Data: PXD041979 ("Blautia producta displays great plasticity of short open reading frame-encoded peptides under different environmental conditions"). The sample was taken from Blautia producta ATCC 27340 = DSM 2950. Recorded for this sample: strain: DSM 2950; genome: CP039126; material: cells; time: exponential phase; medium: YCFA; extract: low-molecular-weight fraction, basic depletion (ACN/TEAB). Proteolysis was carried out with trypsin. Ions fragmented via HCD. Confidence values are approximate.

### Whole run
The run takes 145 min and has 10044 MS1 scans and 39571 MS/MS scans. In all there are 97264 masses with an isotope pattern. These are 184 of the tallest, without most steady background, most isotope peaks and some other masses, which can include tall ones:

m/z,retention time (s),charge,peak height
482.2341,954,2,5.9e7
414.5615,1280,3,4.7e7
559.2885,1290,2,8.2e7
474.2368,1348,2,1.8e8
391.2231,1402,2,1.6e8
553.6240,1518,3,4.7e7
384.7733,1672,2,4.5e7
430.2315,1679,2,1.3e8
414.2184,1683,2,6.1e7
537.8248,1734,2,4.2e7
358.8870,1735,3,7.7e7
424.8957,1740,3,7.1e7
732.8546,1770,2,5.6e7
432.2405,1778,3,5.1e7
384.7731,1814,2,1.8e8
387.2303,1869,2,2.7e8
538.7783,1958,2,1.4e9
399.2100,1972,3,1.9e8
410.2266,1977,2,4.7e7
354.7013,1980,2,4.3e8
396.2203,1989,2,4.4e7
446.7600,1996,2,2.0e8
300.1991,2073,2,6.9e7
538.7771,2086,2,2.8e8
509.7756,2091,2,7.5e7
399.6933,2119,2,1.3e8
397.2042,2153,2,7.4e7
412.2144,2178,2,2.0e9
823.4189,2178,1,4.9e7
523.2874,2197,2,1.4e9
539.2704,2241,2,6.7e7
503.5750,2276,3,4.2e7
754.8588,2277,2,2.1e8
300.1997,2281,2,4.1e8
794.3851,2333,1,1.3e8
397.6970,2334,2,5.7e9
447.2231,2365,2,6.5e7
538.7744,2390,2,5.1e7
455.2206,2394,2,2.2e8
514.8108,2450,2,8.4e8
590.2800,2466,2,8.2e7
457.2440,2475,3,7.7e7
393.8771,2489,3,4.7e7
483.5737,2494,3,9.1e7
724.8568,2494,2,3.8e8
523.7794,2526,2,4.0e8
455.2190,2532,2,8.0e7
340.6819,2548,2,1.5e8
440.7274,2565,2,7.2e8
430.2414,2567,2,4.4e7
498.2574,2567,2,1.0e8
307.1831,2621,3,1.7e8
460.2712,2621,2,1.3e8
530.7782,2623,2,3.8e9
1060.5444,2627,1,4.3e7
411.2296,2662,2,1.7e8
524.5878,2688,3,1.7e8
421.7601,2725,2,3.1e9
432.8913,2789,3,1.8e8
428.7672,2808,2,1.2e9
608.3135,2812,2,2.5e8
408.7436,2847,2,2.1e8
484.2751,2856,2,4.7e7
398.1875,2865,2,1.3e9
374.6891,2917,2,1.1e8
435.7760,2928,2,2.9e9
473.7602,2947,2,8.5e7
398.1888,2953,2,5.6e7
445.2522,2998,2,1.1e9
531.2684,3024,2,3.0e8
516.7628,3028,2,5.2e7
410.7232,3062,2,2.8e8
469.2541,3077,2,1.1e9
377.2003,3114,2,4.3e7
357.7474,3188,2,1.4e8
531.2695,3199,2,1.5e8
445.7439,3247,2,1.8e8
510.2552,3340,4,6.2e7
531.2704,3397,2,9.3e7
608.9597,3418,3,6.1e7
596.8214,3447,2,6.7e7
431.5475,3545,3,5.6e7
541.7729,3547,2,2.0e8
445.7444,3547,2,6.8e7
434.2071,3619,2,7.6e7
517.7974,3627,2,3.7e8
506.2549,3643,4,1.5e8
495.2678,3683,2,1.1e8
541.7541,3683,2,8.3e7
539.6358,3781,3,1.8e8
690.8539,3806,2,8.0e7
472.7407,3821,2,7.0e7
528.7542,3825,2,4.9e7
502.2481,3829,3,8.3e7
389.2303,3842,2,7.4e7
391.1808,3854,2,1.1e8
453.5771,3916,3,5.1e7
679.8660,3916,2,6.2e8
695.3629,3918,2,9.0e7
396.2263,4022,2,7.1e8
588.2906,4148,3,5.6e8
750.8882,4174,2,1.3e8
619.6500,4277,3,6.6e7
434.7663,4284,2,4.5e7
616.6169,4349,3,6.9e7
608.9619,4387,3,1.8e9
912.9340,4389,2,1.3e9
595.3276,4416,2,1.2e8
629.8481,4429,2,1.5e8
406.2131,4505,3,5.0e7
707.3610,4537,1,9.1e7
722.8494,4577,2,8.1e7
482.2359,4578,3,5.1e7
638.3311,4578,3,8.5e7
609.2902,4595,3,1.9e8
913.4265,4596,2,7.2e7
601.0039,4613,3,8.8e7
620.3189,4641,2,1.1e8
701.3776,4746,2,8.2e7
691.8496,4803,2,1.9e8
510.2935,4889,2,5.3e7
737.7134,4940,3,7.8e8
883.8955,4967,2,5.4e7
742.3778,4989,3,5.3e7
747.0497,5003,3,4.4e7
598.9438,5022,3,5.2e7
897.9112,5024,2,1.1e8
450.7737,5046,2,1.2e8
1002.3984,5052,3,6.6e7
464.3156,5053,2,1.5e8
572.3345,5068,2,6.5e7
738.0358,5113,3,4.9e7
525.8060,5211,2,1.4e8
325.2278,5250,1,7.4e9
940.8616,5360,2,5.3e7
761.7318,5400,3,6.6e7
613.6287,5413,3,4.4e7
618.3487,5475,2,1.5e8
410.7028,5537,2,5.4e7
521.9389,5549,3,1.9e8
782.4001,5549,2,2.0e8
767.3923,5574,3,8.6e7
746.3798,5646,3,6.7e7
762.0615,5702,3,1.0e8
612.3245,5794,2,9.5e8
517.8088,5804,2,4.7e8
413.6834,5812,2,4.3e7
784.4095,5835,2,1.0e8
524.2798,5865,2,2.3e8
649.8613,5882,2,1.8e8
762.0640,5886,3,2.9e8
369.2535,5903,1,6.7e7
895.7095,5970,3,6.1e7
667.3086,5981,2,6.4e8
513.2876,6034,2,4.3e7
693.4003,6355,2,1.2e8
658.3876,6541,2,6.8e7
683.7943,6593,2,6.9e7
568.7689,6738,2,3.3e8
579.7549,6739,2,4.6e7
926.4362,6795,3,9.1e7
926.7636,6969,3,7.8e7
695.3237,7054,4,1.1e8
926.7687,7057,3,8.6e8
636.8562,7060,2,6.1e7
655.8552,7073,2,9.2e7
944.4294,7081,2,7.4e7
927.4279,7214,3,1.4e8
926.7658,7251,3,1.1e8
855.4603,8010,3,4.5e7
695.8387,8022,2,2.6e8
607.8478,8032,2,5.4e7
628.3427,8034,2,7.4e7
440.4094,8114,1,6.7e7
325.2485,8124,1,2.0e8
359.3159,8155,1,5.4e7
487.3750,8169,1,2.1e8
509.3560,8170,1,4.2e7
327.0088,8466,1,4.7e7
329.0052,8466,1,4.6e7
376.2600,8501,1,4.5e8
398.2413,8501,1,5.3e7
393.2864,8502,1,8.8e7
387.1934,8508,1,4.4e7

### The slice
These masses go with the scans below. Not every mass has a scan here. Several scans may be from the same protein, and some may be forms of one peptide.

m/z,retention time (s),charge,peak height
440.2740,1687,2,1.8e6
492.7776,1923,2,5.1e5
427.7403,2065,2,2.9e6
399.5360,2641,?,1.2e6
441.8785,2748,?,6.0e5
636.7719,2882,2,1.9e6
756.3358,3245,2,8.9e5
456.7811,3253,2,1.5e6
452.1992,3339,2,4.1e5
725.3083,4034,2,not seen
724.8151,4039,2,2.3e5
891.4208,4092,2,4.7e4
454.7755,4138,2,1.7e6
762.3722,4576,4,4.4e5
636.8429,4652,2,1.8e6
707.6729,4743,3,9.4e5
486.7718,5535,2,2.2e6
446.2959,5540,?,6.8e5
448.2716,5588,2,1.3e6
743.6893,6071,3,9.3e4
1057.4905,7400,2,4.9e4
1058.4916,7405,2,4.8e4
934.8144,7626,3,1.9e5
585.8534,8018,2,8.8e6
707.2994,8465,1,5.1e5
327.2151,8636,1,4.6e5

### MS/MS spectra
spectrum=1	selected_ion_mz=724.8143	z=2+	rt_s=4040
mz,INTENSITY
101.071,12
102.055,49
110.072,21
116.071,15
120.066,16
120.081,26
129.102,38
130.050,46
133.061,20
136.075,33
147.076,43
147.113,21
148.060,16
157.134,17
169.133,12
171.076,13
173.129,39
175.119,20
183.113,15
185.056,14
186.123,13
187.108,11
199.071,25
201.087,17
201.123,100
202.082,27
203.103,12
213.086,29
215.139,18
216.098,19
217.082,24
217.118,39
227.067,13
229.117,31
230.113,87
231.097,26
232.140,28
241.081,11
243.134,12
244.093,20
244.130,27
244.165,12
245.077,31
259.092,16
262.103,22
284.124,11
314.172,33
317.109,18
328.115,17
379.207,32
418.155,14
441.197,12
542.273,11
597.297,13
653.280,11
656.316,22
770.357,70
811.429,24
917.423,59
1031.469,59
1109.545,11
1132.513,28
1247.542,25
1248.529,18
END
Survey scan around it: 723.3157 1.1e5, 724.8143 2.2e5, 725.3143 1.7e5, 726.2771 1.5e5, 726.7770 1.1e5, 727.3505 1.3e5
First choice: SNDTNFNNYFGR
Certainty: high
Protein: BMP family ABC transporter substrate-binding protein (GXM18_20795, A0ABX6JFV7)
Interpreted peaks: 175.12 is y1, 232.14 is y2, 379.21 is y3, 542.27 is y4, 656.32 is y5, 770.36 is y6, 917.42 is y7, 1031.47 is y8, 1132.51 is y9, 1247.54 is y10, 202.08 is b2, 317.11 is b3, 418.16 is b4, 185.06 is b2-NH3, 120.08 is imm. F, 136.08 is imm. Y

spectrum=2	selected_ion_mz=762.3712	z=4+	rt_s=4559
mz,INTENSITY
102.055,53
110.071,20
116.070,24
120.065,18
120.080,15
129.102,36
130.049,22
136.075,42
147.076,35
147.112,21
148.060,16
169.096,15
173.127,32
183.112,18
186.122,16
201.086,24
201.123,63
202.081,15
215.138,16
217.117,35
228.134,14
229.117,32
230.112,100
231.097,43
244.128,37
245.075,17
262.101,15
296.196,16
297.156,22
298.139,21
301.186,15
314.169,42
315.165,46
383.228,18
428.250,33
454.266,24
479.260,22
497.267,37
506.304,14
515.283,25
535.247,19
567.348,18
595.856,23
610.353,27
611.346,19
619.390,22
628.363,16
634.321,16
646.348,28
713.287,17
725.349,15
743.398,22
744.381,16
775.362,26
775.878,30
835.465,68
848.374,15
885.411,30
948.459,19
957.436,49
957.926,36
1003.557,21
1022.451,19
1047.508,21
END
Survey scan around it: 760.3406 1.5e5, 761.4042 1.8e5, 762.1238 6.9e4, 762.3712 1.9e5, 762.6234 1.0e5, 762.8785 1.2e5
First choice: VGVIHITDPAEGSGYTYTHDQGIVEMQK at M+1
Certainty: fairly high
Protein: BMP family ABC transporter substrate-binding protein (GXM18_20795, A0ABX6JFV7)
Interpreted peaks: 147.11 is y1, 535.25 is y4, 634.32 is y5, 1047.51 is y9, 775.36 is y13++, 885.41 is y15++, 957.44 is y17++, 506.30 is b5, 619.39 is b6, 835.47 is b8, 1003.56 is b10, 848.37 is y14-NH3++, 129.10 is a2, 202.08 is int GSG, 298.14 is int PAE, 102.06 is imm. E, 110.07 is imm. H, 136.08 is imm. Y

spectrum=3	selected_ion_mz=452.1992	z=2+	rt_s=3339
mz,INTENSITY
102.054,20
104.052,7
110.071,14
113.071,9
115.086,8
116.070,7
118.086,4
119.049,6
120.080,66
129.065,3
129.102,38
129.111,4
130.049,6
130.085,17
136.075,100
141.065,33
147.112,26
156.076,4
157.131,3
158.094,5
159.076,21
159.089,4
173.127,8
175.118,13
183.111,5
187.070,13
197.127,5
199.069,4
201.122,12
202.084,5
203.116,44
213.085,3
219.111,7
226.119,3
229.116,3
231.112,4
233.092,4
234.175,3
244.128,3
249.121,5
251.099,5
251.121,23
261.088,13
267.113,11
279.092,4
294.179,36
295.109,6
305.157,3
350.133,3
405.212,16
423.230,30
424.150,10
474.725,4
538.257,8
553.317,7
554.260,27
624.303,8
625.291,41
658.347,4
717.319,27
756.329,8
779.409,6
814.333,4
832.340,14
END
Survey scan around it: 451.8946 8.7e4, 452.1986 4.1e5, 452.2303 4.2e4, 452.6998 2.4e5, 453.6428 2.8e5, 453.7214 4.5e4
First choice: ADYMEFK
Certainty: high
Protein: AAA family ATPase (GXM18_01115, A0ABX6J298)
Interpreted peaks: 147.11 is y1, 294.18 is y2, 554.26 is y4, 717.32 is y5, 832.34 is y6, 187.07 is b2, 350.13 is b3, 129.10 is y1-H2O, 130.09 is y1-NH3, 405.21 is y3-H2O, 814.33 is y6-H2O, 159.08 is a2, 233.09 is int ME-CO, 261.09 is int ME, 267.11 is int YM-CO, 295.11 is int YM, 424.15 is int YME, 102.05 is imm. E, 104.05 is imm. M, 120.08 is imm. F, 136.08 is imm. Y

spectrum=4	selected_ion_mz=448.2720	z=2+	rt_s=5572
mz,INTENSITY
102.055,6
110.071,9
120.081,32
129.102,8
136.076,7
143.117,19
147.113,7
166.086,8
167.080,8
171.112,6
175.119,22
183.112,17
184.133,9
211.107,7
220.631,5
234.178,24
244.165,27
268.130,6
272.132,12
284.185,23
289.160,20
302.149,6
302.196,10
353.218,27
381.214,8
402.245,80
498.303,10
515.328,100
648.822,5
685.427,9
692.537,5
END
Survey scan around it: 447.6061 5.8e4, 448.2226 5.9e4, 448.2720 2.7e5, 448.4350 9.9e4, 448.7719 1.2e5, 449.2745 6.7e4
First choice: [-17.0265]-QVGLIINR
Certainty: high
Protein: AAA family ATPase (GXM18_01115, A0ABX6J298)
Interpreted peaks: 175.12 is y1, 289.16 is y2, 402.25 is y3, 515.33 is y4, 685.43 is y6, 211.11 is b2, 268.13 is b3, 381.21 is b4, 272.13 is y2-NH3, 498.30 is y4-NH3, 183.11 is a2, 353.22 is a4, 143.12 is int GL-CO, 171.11 is int GL

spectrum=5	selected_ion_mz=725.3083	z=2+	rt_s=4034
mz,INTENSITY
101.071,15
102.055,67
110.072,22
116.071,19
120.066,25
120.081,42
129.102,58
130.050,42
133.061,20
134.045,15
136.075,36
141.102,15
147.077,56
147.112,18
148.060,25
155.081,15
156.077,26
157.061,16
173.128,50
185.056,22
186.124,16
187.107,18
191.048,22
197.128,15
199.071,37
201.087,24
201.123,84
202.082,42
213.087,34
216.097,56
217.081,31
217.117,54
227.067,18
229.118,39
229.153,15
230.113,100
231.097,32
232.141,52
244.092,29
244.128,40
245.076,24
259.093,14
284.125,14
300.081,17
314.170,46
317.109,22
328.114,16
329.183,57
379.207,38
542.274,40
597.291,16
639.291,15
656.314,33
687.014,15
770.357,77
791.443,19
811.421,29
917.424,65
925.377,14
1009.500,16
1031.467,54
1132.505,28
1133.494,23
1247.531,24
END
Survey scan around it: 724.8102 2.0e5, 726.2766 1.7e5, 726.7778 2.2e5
First choice: SNDTNFNNYFGR at M+1
Certainty: fairly high
Protein: BMP family ABC transporter substrate-binding protein (GXM18_20795, A0ABX6JFV7)
Interpreted peaks: 232.14 is y2, 379.21 is y3, 542.27 is y4, 656.31 is y5, 770.36 is y6, 917.42 is y7, 1031.47 is y8, 1132.51 is y9, 1247.53 is y10, 202.08 is b2, 317.11 is b3, 639.29 is y5-NH3, 185.06 is b2-NH3, 300.08 is b3-NH3, 120.08 is imm. F, 136.08 is imm. Y

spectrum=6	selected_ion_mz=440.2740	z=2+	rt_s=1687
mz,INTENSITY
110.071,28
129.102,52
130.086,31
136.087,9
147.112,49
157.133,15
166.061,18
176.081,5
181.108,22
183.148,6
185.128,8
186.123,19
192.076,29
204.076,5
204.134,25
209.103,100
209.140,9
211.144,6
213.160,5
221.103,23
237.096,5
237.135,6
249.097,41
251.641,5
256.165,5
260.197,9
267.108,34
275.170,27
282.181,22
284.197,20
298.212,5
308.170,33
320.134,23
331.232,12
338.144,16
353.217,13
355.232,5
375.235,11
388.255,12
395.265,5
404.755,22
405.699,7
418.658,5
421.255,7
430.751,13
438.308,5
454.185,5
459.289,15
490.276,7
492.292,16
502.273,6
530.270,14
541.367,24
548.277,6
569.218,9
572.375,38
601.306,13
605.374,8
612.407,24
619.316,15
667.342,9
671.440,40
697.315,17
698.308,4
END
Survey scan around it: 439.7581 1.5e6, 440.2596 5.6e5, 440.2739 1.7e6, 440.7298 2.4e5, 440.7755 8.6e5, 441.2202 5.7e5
First choice: AHVIAIAGK
Certainty: high
Protein: AAA family ATPase (GXM18_01115, A0ABX6J298)
Interpreted peaks: 147.11 is y1, 204.13 is y2, 275.17 is y3, 388.26 is y4, 459.29 is y5, 572.38 is y6, 671.44 is y7, 404.76 is y8++, 209.10 is b2, 308.17 is b3, 421.26 is b4, 492.29 is b5, 605.37 is b6, 129.10 is y1-H2O, 130.09 is y1-NH3, 186.12 is y2-H2O, 181.11 is a2, 157.13 is int IA-CO, 185.13 is int IA, 209.14 is int HV-CO, 213.16 is int VI, 237.14 is int HV, 256.17 is int AIA, 284.20 is int VIA, 298.21 is int IAI, 110.07 is imm. H
Likely co-fragmented peptide: EHAPIAIK [z=2] - 260.20 is y2, 267.11 is b2, 331.23 is y3, 338.14 is b3, 541.37 is y5, 548.28 is b5, 612.41 is y6, 619.32 is b6

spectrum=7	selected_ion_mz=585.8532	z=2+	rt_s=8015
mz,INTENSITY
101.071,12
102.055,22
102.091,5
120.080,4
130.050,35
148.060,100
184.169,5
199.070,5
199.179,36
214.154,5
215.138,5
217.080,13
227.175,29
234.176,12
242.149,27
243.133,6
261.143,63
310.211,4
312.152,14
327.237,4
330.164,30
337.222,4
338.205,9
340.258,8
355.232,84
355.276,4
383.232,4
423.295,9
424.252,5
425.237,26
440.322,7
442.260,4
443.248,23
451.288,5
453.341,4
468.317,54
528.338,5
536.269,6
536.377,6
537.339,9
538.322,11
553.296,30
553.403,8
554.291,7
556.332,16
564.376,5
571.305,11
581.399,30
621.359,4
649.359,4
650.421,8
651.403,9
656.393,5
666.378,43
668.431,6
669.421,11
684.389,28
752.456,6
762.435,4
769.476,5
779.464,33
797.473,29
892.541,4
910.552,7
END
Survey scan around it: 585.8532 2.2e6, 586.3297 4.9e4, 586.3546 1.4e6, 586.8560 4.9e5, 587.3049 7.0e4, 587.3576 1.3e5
First choice: LIQLLSEIIE
Certainty: high
Protein: Helix-turn-helix transcriptional regulator (GXM18_27260, A0ABX6JF68)
Interpreted peaks: 148.06 is y1, 261.14 is y2, 227.18 is b2, 355.23 is b3, 468.32 is b4, 581.40 is b5, 668.43 is b6, 797.47 is b7, 910.55 is b8, 130.05 is y1-H2O, 243.13 is y2-H2O, 337.22 is b3-H2O, 338.21 is b3-NH3, 451.29 is b4-NH3, 564.38 is b5-NH3, 650.42 is b6-H2O, 651.40 is b6-NH3, 779.46 is b7-H2O, 892.54 is b8-H2O, 199.18 is a2, 327.24 is a3, 440.32 is a4, 553.40 is a5, 769.48 is a7, 199.07 is int SE-H2O, 214.15 is int IQ-CO, 217.08 is int SE, 242.15 is int IQ, 312.15 is int LSE-H2O, 330.16 is int LSE, 443.25 is int LLSE, 101.07 is imm. Q, 102.06 is imm. E

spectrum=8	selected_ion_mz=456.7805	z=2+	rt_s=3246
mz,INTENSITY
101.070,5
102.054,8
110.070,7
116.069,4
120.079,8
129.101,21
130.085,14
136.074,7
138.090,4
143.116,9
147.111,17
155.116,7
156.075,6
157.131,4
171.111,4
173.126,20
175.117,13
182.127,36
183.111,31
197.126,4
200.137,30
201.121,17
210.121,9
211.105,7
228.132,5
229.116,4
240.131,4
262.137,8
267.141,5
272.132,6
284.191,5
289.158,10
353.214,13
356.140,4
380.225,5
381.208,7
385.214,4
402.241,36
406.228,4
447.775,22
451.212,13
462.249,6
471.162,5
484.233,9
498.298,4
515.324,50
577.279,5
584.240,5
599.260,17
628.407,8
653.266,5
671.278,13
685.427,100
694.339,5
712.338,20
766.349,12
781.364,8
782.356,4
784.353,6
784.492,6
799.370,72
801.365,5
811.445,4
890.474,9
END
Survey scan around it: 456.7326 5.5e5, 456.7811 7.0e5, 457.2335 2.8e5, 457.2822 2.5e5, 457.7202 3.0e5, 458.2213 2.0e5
Compared with scan 4, this peptide measures about 17.02 Da heavier. The peaks in common include scan 4's y1, y2, y3, y4 and y6.
First choice: QVGLIINR
Certainty: fairly high
Protein: AAA family ATPase (GXM18_01115, A0ABX6J298)
Interpreted peaks: 175.12 is y1, 289.16 is y2, 402.24 is y3, 515.32 is y4, 628.41 is y5, 685.43 is y6, 784.49 is y7, 228.13 is b2, 272.13 is y2-NH3, 385.21 is y3-NH3, 498.30 is y4-NH3, 210.12 is b2-H2O, 211.11 is b2-NH3, 267.14 is b3-H2O, 380.23 is b4-H2O, 381.21 is b4-NH3, 101.07 is a1, 200.14 is a2, 447.78 is prec-H2O++, 143.12 is int GL-CO, 171.11 is int GL, 284.19 is int GLI

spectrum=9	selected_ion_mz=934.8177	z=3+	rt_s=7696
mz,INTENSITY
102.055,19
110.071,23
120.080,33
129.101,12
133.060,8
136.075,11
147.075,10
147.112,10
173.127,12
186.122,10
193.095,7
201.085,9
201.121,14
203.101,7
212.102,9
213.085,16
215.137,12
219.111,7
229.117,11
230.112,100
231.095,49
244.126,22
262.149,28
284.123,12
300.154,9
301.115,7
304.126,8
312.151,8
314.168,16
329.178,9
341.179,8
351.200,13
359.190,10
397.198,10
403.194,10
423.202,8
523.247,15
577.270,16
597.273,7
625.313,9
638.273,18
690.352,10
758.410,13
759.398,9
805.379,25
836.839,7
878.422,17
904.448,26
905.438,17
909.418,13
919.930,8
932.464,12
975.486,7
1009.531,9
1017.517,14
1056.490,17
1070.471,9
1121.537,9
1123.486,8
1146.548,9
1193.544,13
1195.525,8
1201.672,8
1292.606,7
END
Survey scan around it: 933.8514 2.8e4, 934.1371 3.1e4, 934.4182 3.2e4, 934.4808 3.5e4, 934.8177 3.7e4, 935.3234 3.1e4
First choice: no peptide assigned

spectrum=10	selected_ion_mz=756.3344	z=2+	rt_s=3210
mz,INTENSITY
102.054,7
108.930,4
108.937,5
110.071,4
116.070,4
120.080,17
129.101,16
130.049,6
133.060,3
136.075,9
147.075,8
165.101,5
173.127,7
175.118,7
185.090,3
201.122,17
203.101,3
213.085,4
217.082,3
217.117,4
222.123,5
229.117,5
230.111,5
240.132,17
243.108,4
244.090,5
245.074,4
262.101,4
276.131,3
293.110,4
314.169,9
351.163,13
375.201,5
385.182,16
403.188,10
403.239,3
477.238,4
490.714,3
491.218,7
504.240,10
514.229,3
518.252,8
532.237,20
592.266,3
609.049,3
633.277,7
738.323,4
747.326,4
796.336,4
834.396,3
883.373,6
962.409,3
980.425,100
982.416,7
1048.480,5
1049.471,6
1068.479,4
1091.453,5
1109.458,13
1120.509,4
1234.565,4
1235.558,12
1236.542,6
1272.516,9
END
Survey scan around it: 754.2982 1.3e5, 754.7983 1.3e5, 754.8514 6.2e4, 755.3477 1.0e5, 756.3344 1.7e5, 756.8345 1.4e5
First choice: [-17.0265]-QKYEPSYDDVER
Certainty: high
Protein: Helix-turn-helix transcriptional regulator (GXM18_27260, A0ABX6JF68)
Interpreted peaks: 175.12 is y1, 518.25 is y4, 633.28 is y5, 796.34 is y6, 883.37 is y7, 980.43 is y8, 490.71 is y8++, 1109.46 is y9, 1272.52 is y10, 240.13 is b2, 403.19 is b3, 532.24 is b4, 962.41 is y8-H2O, 1091.45 is y9-H2O, 222.12 is b2-H2O, 385.18 is b3-H2O, 514.23 is b4-H2O, 375.20 is a3, 504.24 is a4, 747.33 is prec-H2O++, 185.09 is int PS, 201.12 is int VE-CO, 229.12 is int VE, 293.11 is int YE, 102.05 is imm. E, 136.08 is imm. Y

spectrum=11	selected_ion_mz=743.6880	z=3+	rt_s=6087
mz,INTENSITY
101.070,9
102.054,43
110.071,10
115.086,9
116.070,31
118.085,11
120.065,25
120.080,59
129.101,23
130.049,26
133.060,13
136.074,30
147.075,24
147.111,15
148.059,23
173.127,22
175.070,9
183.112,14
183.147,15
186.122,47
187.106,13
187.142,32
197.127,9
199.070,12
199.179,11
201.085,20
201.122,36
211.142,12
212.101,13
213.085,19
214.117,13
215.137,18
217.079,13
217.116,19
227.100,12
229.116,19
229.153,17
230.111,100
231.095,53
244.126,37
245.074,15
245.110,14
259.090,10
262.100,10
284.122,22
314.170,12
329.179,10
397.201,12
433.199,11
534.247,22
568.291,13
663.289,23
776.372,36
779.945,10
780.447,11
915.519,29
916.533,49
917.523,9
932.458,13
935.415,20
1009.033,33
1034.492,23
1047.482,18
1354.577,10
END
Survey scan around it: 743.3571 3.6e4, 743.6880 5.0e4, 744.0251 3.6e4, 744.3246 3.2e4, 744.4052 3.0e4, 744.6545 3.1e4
First choice: KIMEDGFNVFDGVLETNDGK at M+1
Certainty: fairly high
Protein: BMP family ABC transporter substrate-binding protein (GXM18_20795, A0ABX6JFV7)
Interpreted peaks: 147.11 is y1, 433.20 is y4, 534.25 is y5, 663.29 is y6, 776.37 is y7, 932.46 is y9, 1047.48 is y10, 935.42 is b8, 1034.49 is b9, 129.10 is y1-H2O, 186.12 is y2-H2O, 187.11 is y2-NH3, 102.05 is imm. E, 120.08 is imm. F

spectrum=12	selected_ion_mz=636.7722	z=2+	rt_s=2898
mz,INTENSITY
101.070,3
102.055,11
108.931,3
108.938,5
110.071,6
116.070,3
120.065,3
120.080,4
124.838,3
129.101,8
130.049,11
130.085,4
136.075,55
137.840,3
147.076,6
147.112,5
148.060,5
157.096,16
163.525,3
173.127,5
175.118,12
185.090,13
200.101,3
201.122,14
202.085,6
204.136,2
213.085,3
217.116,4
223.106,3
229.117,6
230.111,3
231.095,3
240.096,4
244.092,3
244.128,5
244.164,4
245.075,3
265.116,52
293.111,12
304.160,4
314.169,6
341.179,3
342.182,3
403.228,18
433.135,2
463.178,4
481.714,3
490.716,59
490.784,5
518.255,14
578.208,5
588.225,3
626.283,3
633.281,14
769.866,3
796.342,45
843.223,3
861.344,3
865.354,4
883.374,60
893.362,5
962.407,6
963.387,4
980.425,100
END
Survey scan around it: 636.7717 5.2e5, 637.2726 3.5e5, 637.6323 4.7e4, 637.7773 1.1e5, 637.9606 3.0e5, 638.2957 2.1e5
Compared with scan 10, the neutral mass is about 239.12 Da lighter. The peaks in common include that scan's y1, y4, y5, y6, y7, y8 and y8++. Shifted by that mass: that scan's b4 to 293.11 (b2 here).
First choice: YEPSYDDVER
Certainty: high
Protein: Helix-turn-helix transcriptional regulator (GXM18_27260, A0ABX6JF68)
Interpreted peaks: 175.12 is y1, 304.16 is y2, 403.23 is y3, 518.26 is y4, 633.28 is y5, 796.34 is y6, 883.37 is y7, 980.43 is y8, 490.72 is y8++, 293.11 is b2, 962.41 is y8-H2O, 481.71 is y8-H2O++, 265.12 is a2, 157.10 is int PS-CO, 185.09 is int PS, 201.12 is int VE-CO, 229.12 is int VE, 463.18 is int PSYD, 578.21 is int PSYDD, 102.06 is imm. E, 136.08 is imm. Y

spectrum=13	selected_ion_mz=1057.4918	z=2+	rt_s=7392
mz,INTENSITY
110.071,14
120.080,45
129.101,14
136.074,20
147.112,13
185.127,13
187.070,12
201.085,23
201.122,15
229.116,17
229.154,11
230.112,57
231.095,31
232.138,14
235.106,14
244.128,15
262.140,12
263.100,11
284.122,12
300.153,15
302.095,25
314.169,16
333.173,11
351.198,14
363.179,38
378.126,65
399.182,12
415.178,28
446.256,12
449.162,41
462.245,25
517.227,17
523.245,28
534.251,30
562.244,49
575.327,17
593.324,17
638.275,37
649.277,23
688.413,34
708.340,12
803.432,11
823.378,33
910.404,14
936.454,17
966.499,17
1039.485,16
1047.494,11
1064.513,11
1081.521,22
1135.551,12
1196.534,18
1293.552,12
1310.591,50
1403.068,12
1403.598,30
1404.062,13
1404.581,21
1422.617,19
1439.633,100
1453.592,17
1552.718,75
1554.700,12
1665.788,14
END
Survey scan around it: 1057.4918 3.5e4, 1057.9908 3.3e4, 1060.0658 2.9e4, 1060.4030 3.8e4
First choice: FDDALIENDDYDLLVMGR
Certainty: high
Protein: AAA family ATPase (GXM18_01115, A0ABX6J298)
Interpreted peaks: 232.14 is y2, 363.18 is y3, 462.25 is y4, 575.33 is y5, 688.41 is y6, 803.43 is y7, 966.50 is y8, 1081.52 is y9, 1310.59 is y11, 1439.63 is y12, 1552.72 is y13, 1665.79 is y14, 263.10 is b2, 378.13 is b3, 449.16 is b4, 562.24 is b5, 1293.55 is y11-NH3, 1422.62 is y12-NH3, 235.11 is a2, 534.25 is a5, 185.13 is int AL, 187.07 is int DA, 201.12 is int DL-CO, 229.12 is int DL, 300.15 is int DAL, 302.10 is int DDA, 415.18 is int DDAL, 120.08 is imm. F, 136.07 is imm. Y

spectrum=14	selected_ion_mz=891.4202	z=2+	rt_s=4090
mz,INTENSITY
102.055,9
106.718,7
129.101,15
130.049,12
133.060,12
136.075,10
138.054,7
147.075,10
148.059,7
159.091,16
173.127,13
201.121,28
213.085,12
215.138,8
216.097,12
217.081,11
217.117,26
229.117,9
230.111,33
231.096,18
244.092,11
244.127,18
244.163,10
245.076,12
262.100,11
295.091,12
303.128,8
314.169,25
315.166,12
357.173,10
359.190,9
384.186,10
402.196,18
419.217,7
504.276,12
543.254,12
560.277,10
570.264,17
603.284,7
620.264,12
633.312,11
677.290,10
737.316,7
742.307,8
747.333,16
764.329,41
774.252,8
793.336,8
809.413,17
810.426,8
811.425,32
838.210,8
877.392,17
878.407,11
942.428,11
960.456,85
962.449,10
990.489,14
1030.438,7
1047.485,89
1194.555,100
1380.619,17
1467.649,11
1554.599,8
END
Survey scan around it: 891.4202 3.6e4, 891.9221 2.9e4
First choice: VTNSWFSPTEETNAAK
Certainty: high
Protein: BMP family ABC transporter substrate-binding protein (GXM18_20795, A0ABX6JFV7)
Interpreted peaks: 504.28 is y5, 633.31 is y6, 960.46 is y9, 1047.49 is y10, 1194.56 is y11, 1380.62 is y12, 1467.65 is y13, 201.12 is b2, 315.17 is b3, 402.20 is b4, 129.10 is y1-H2O, 942.43 is y9-H2O, 384.19 is b4-H2O, 570.26 is b5-H2O, 173.13 is a2, 213.09 is int TE-H2O, 216.10 is int TN, 231.10 is int TE, 303.13 is int TNS, 102.06 is imm. E, 159.09 is imm. W

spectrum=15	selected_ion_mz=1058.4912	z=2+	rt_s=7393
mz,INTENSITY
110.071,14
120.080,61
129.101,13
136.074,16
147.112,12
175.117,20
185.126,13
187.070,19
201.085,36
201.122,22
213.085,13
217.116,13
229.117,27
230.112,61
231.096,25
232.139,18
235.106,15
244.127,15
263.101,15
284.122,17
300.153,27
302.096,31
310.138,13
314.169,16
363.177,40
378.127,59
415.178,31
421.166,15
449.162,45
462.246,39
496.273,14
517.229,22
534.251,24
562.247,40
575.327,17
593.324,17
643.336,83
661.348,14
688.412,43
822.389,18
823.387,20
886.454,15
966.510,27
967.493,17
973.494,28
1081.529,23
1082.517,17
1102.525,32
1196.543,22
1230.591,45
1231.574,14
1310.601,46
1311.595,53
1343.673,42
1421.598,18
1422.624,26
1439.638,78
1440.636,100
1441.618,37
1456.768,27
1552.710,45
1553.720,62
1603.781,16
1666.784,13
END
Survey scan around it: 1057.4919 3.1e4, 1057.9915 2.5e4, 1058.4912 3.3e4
First choice: FDDALIENDDYDLLVMGR at M+2
Certainty: fairly high
Protein: AAA family ATPase (GXM18_01115, A0ABX6J298)
Interpreted peaks: 175.12 is y1, 232.14 is y2, 363.18 is y3, 462.25 is y4, 575.33 is y5, 688.41 is y6, 966.51 is y8, 1081.53 is y9, 1196.54 is y10, 1310.60 is y11, 1439.64 is y12, 1552.71 is y13, 263.10 is b2, 378.13 is b3, 449.16 is b4, 562.25 is b5, 1422.62 is y12-NH3, 235.11 is a2, 421.17 is a4, 534.25 is a5, 300.15 is int DAL, 302.10 is int DDA, 415.18 is int DDAL, 120.08 is imm. F, 136.07 is imm. Y, 1311.60 is y11 isotope, 1440.64 is y12 isotope, 1553.72 is y13 isotope

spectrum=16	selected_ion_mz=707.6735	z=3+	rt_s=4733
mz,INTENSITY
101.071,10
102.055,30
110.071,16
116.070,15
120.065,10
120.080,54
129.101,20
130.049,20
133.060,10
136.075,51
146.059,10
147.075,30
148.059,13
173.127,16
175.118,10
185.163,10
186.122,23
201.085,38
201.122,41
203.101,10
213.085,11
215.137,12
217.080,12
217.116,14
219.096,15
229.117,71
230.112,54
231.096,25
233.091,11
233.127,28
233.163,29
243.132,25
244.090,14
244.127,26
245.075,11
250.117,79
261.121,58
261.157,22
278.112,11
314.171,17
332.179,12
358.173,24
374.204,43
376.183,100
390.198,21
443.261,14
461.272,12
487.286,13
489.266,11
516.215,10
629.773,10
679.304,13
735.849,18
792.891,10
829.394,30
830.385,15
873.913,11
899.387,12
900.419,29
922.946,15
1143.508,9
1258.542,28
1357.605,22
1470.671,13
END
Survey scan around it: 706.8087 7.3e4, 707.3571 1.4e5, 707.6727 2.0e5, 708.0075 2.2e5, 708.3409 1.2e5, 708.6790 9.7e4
First choice: NYPYIIVDNEAGMEHISR
Certainty: high
Protein: AAA family ATPase (GXM18_01115, A0ABX6J298)
Interpreted peaks: 175.12 is y1, 829.39 is y7, 900.42 is y8, 1143.51 is y10, 1258.54 is y11, 629.77 is y11++, 1357.61 is y12, 679.30 is y12++, 1470.67 is y13, 735.85 is y13++, 873.91 is y15++, 278.11 is b2, 250.12 is a2, 374.20 is int PYI, 487.29 is int PYII, 102.06 is imm. E, 110.07 is imm. H, 136.08 is imm. Y

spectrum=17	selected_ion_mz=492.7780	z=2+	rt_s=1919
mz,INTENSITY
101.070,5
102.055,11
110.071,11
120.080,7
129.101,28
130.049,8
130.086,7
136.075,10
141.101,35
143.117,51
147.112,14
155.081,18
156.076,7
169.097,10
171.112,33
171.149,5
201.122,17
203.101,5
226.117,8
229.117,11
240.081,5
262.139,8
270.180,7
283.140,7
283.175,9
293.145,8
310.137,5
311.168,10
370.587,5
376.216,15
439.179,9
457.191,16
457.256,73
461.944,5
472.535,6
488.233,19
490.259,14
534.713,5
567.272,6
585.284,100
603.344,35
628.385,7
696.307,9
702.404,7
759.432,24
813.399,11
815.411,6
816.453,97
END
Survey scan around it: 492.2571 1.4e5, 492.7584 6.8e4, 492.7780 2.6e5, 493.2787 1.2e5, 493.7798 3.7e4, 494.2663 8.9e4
First choice: APGGVLNAGTK
Certainty: high
Protein: AAA family ATPase (GXM18_01115, A0ABX6J298)
Interpreted peaks: 147.11 is y1, 376.22 is y4, 490.26 is y5, 603.34 is y6, 702.40 is y7, 759.43 is y8, 816.45 is y9, 457.26 is y10++, 169.10 is b2, 226.12 is b3, 283.14 is b4, 129.10 is y1-H2O, 130.09 is y1-NH3, 141.10 is a2, 155.08 is int PG, 270.18 is int GVL, 311.17 is int PGGV

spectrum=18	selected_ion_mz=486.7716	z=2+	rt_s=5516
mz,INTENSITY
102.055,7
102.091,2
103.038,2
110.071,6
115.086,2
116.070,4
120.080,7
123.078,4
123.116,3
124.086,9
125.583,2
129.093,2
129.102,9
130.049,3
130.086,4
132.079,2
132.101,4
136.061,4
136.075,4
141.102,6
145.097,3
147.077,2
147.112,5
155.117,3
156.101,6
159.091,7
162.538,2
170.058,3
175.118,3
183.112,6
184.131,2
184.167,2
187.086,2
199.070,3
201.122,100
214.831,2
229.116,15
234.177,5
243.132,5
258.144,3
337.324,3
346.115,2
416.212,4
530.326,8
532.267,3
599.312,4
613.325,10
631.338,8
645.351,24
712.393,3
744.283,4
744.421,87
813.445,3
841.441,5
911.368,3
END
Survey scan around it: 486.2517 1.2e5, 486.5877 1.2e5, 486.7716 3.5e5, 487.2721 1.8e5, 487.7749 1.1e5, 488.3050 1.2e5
First choice: DIVDRLEL
Certainty: high
Protein: AAA family ATPase (GXM18_01115, A0ABX6J298)
Interpreted peaks: 132.10 is y1, 530.33 is y4, 645.35 is y5, 744.42 is y6, 229.12 is b2, 599.31 is b5, 712.39 is b6, 841.44 is b7, 243.13 is y2-H2O, 201.12 is a2, 813.45 is a7, 102.06 is imm. E

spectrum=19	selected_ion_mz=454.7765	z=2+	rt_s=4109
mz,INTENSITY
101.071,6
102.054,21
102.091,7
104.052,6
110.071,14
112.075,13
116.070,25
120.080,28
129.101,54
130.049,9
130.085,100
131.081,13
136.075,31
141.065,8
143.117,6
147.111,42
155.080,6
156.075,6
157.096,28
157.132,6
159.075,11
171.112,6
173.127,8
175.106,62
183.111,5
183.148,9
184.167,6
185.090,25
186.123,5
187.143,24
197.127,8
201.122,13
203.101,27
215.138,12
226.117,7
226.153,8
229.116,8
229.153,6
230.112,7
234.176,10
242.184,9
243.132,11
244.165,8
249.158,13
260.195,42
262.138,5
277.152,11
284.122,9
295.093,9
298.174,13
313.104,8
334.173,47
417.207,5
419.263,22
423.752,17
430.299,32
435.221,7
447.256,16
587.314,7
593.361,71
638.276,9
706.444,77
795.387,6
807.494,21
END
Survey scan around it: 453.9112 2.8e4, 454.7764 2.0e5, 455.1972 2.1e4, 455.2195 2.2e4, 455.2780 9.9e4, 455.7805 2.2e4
First choice: TTLYGILK
Certainty: high
Protein: Helix-turn-helix transcriptional regulator (GXM18_27260, A0ABX6JF68)
Interpreted peaks: 147.11 is y1, 260.20 is y2, 430.30 is y4, 593.36 is y5, 706.44 is y6, 807.49 is y7, 203.10 is b2, 129.10 is y1-H2O, 130.09 is y1-NH3, 242.18 is y2-H2O, 185.09 is b2-H2O, 298.17 is b3-H2O, 175.11 is a2, 143.12 is int GI-CO, 171.11 is int GI, 187.14 is int TL-CO, 197.13 is int TL-H2O, 215.14 is int TL, 249.16 is int LY-CO, 277.15 is int LY, 334.17 is int LYG, 435.22 is int TLYG, 447.26 is int LYGI, 136.08 is imm. Y

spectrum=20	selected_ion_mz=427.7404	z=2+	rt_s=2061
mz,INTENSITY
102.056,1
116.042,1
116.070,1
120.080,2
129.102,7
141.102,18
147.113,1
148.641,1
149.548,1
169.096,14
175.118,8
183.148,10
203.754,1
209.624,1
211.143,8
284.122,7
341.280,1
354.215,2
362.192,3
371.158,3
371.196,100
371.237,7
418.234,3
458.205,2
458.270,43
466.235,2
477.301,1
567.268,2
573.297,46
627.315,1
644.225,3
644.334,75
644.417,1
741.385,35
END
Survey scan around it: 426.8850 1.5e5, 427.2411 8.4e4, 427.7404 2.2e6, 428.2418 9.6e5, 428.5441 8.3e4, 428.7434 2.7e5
First choice: LPADSPVR
Certainty: high
Protein: AAA family ATPase (GXM18_01115, A0ABX6J298)
Interpreted peaks: 175.12 is y1, 371.24 is y3, 458.27 is y4, 573.30 is y5, 644.33 is y6, 741.39 is y7, 371.20 is y7++, 211.14 is b2, 354.22 is y3-NH3, 362.19 is y7-H2O++, 183.15 is a2, 141.10 is int PA-CO, 169.10 is int PA, 284.12 is int PAD

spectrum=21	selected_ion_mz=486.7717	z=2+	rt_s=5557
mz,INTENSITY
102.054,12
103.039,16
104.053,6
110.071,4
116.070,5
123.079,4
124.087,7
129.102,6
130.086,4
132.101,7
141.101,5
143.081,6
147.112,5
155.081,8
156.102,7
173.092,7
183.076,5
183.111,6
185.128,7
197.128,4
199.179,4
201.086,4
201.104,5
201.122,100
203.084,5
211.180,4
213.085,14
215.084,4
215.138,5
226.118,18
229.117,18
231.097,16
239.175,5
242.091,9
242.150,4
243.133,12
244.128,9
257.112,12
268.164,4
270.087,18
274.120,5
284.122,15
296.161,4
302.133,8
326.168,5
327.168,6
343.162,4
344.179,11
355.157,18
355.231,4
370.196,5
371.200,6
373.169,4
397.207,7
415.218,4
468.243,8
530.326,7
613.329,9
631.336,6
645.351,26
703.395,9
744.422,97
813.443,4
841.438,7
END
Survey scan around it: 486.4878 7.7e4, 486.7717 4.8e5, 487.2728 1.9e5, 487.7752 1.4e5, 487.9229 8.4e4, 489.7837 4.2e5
Same precursor as scan 18. Shared peaks include scan 18's b2, b7, y1, y4, y5 and y6.
First choice: DIVDRLEL
Certainty: fairly high
Protein: AAA family ATPase (GXM18_01115, A0ABX6J298)
Interpreted peaks: 132.10 is y1, 530.33 is y4, 645.35 is y5, 744.42 is y6, 229.12 is b2, 841.44 is b7, 243.13 is y2-H2O, 201.12 is a2, 813.44 is a7, 371.20 is int VDR, 102.05 is imm. E

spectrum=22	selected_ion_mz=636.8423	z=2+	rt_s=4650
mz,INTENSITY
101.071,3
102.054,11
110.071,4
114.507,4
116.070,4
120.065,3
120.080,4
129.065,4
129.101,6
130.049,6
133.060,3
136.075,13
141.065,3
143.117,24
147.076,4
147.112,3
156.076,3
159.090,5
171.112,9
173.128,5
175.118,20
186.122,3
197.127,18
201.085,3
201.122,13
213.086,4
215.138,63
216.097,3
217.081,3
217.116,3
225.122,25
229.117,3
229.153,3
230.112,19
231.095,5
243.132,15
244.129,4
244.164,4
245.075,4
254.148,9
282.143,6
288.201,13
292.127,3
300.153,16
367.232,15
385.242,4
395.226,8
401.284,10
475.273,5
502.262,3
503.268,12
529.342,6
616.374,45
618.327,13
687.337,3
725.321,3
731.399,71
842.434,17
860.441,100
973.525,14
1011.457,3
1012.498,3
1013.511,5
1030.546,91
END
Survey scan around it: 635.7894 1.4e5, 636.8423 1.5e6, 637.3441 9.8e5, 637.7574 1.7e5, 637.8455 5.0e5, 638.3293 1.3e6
First choice: ELGLEDSQIIR
Certainty: high
Protein: BMP family ABC transporter substrate-binding protein (GXM18_20795, A0ABX6JFV7)
Interpreted peaks: 175.12 is y1, 288.20 is y2, 401.28 is y3, 529.34 is y4, 616.37 is y5, 731.40 is y6, 860.44 is y7, 973.53 is y8, 1030.55 is y9, 243.13 is b2, 300.15 is b3, 842.43 is y7-H2O, 1013.51 is y9-NH3, 225.12 is b2-H2O, 282.14 is b3-H2O, 395.23 is b4-H2O, 102.05 is a1, 215.14 is a2, 143.12 is int LG-CO, 171.11 is int LG, 216.10 is int SQ, 217.08 is int ED-CO, 245.08 is int ED, 101.07 is imm. Q

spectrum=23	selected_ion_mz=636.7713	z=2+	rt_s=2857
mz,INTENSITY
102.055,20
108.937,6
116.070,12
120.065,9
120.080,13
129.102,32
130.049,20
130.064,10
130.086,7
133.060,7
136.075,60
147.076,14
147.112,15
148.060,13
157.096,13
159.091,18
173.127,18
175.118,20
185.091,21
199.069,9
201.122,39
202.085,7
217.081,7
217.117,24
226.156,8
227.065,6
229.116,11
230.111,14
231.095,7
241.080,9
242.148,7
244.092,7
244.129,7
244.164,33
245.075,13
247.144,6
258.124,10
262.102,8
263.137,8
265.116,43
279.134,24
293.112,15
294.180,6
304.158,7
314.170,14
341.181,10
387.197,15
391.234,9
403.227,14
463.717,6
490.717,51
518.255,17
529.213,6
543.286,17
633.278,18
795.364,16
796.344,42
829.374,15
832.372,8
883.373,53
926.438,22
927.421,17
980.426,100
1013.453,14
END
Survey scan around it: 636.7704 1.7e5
The same precursor as scan 12. The peaks in common include scan 12's y2, y3, y4, y5, y6, y7, y8 and y8++.
First choice: YEPSYDDVER
Certainty: high
Protein: Helix-turn-helix transcriptional regulator (GXM18_27260, A0ABX6JF68)
Interpreted peaks: 175.12 is y1, 304.16 is y2, 403.23 is y3, 518.26 is y4, 633.28 is y5, 796.34 is y6, 883.37 is y7, 980.43 is y8, 490.72 is y8++, 293.11 is b2, 265.12 is a2, 102.06 is imm. E, 136.08 is imm. Y

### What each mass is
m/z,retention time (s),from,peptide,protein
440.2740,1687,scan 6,AHVIAIAGK,AAA family ATPase (A0ABX6J298)
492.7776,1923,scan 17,APGGVLNAGTK,AAA family ATPase (A0ABX6J298)
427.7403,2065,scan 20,LPADSPVR,AAA family ATPase (A0ABX6J298)
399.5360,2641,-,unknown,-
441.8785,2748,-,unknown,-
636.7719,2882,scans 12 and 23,YEPSYDDVER,Helix-turn-helix transcriptional regulator (A0ABX6JF68)
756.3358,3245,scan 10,[-17.0265]-QKYEPSYDDVER,Helix-turn-helix transcriptional regulator (A0ABX6JF68)
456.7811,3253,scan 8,QVGLIINR,AAA family ATPase (A0ABX6J298)
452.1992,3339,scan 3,ADYMEFK,AAA family ATPase (A0ABX6J298)
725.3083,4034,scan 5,SNDTNFNNYFGR at M+1,BMP family ABC transporter substrate-binding protein (A0ABX6JFV7)
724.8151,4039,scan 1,SNDTNFNNYFGR,BMP family ABC transporter substrate-binding protein (A0ABX6JFV7)
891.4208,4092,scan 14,VTNSWFSPTEETNAAK,BMP family ABC transporter substrate-binding protein (A0ABX6JFV7)
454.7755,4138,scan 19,TTLYGILK,Helix-turn-helix transcriptional regulator (A0ABX6JF68)
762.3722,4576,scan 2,VGVIHITDPAEGSGYTYTHDQGIVEMQK at M+1,BMP family ABC transporter substrate-binding protein (A0ABX6JFV7)
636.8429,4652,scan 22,ELGLEDSQIIR,BMP family ABC transporter substrate-binding protein (A0ABX6JFV7)
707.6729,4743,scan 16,NYPYIIVDNEAGMEHISR,AAA family ATPase (A0ABX6J298)
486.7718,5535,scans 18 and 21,DIVDRLEL,AAA family ATPase (A0ABX6J298)
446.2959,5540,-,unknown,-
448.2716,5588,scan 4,[-17.0265]-QVGLIINR,AAA family ATPase (A0ABX6J298)
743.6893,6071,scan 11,KIMEDGFNVFDGVLETNDGK at M+1,BMP family ABC transporter substrate-binding protein (A0ABX6JFV7)
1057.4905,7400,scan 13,FDDALIENDDYDLLVMGR,AAA family ATPase (A0ABX6J298)
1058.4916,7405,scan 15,FDDALIENDDYDLLVMGR at M+2,AAA family ATPase (A0ABX6J298)
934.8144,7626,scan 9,unknown,-
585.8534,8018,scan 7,LIQLLSEIIE,Helix-turn-helix transcriptional regulator (A0ABX6JF68)
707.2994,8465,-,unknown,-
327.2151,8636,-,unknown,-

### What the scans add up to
- Scans 1, 2, 5, 11, 14 and 22: 5 peptides of BMP family ABC transporter substrate-binding protein (GXM18_20795, A0ABX6JFV7). These scans cover residues 79-117, 175-186, 244-259 and 366-385 of its 413 residues.
- Scans 3, 4, 6, 8, 13, 15, 16, 17, 18, 20 and 21: 8 peptides of AAA family ATPase (GXM18_01115, A0ABX6J298). These scans cover residues 2-10, 82-106, 130-147, 186-204, 237-244 and 249-256 of its 256 residues.
- Scans 7, 10, 12, 19 and 23: 4 peptides of Helix-turn-helix transcriptional regulator (GXM18_27260, A0ABX6JF68). These scans cover residues 30-37, 71-82 and 99-108 of its 108 residues.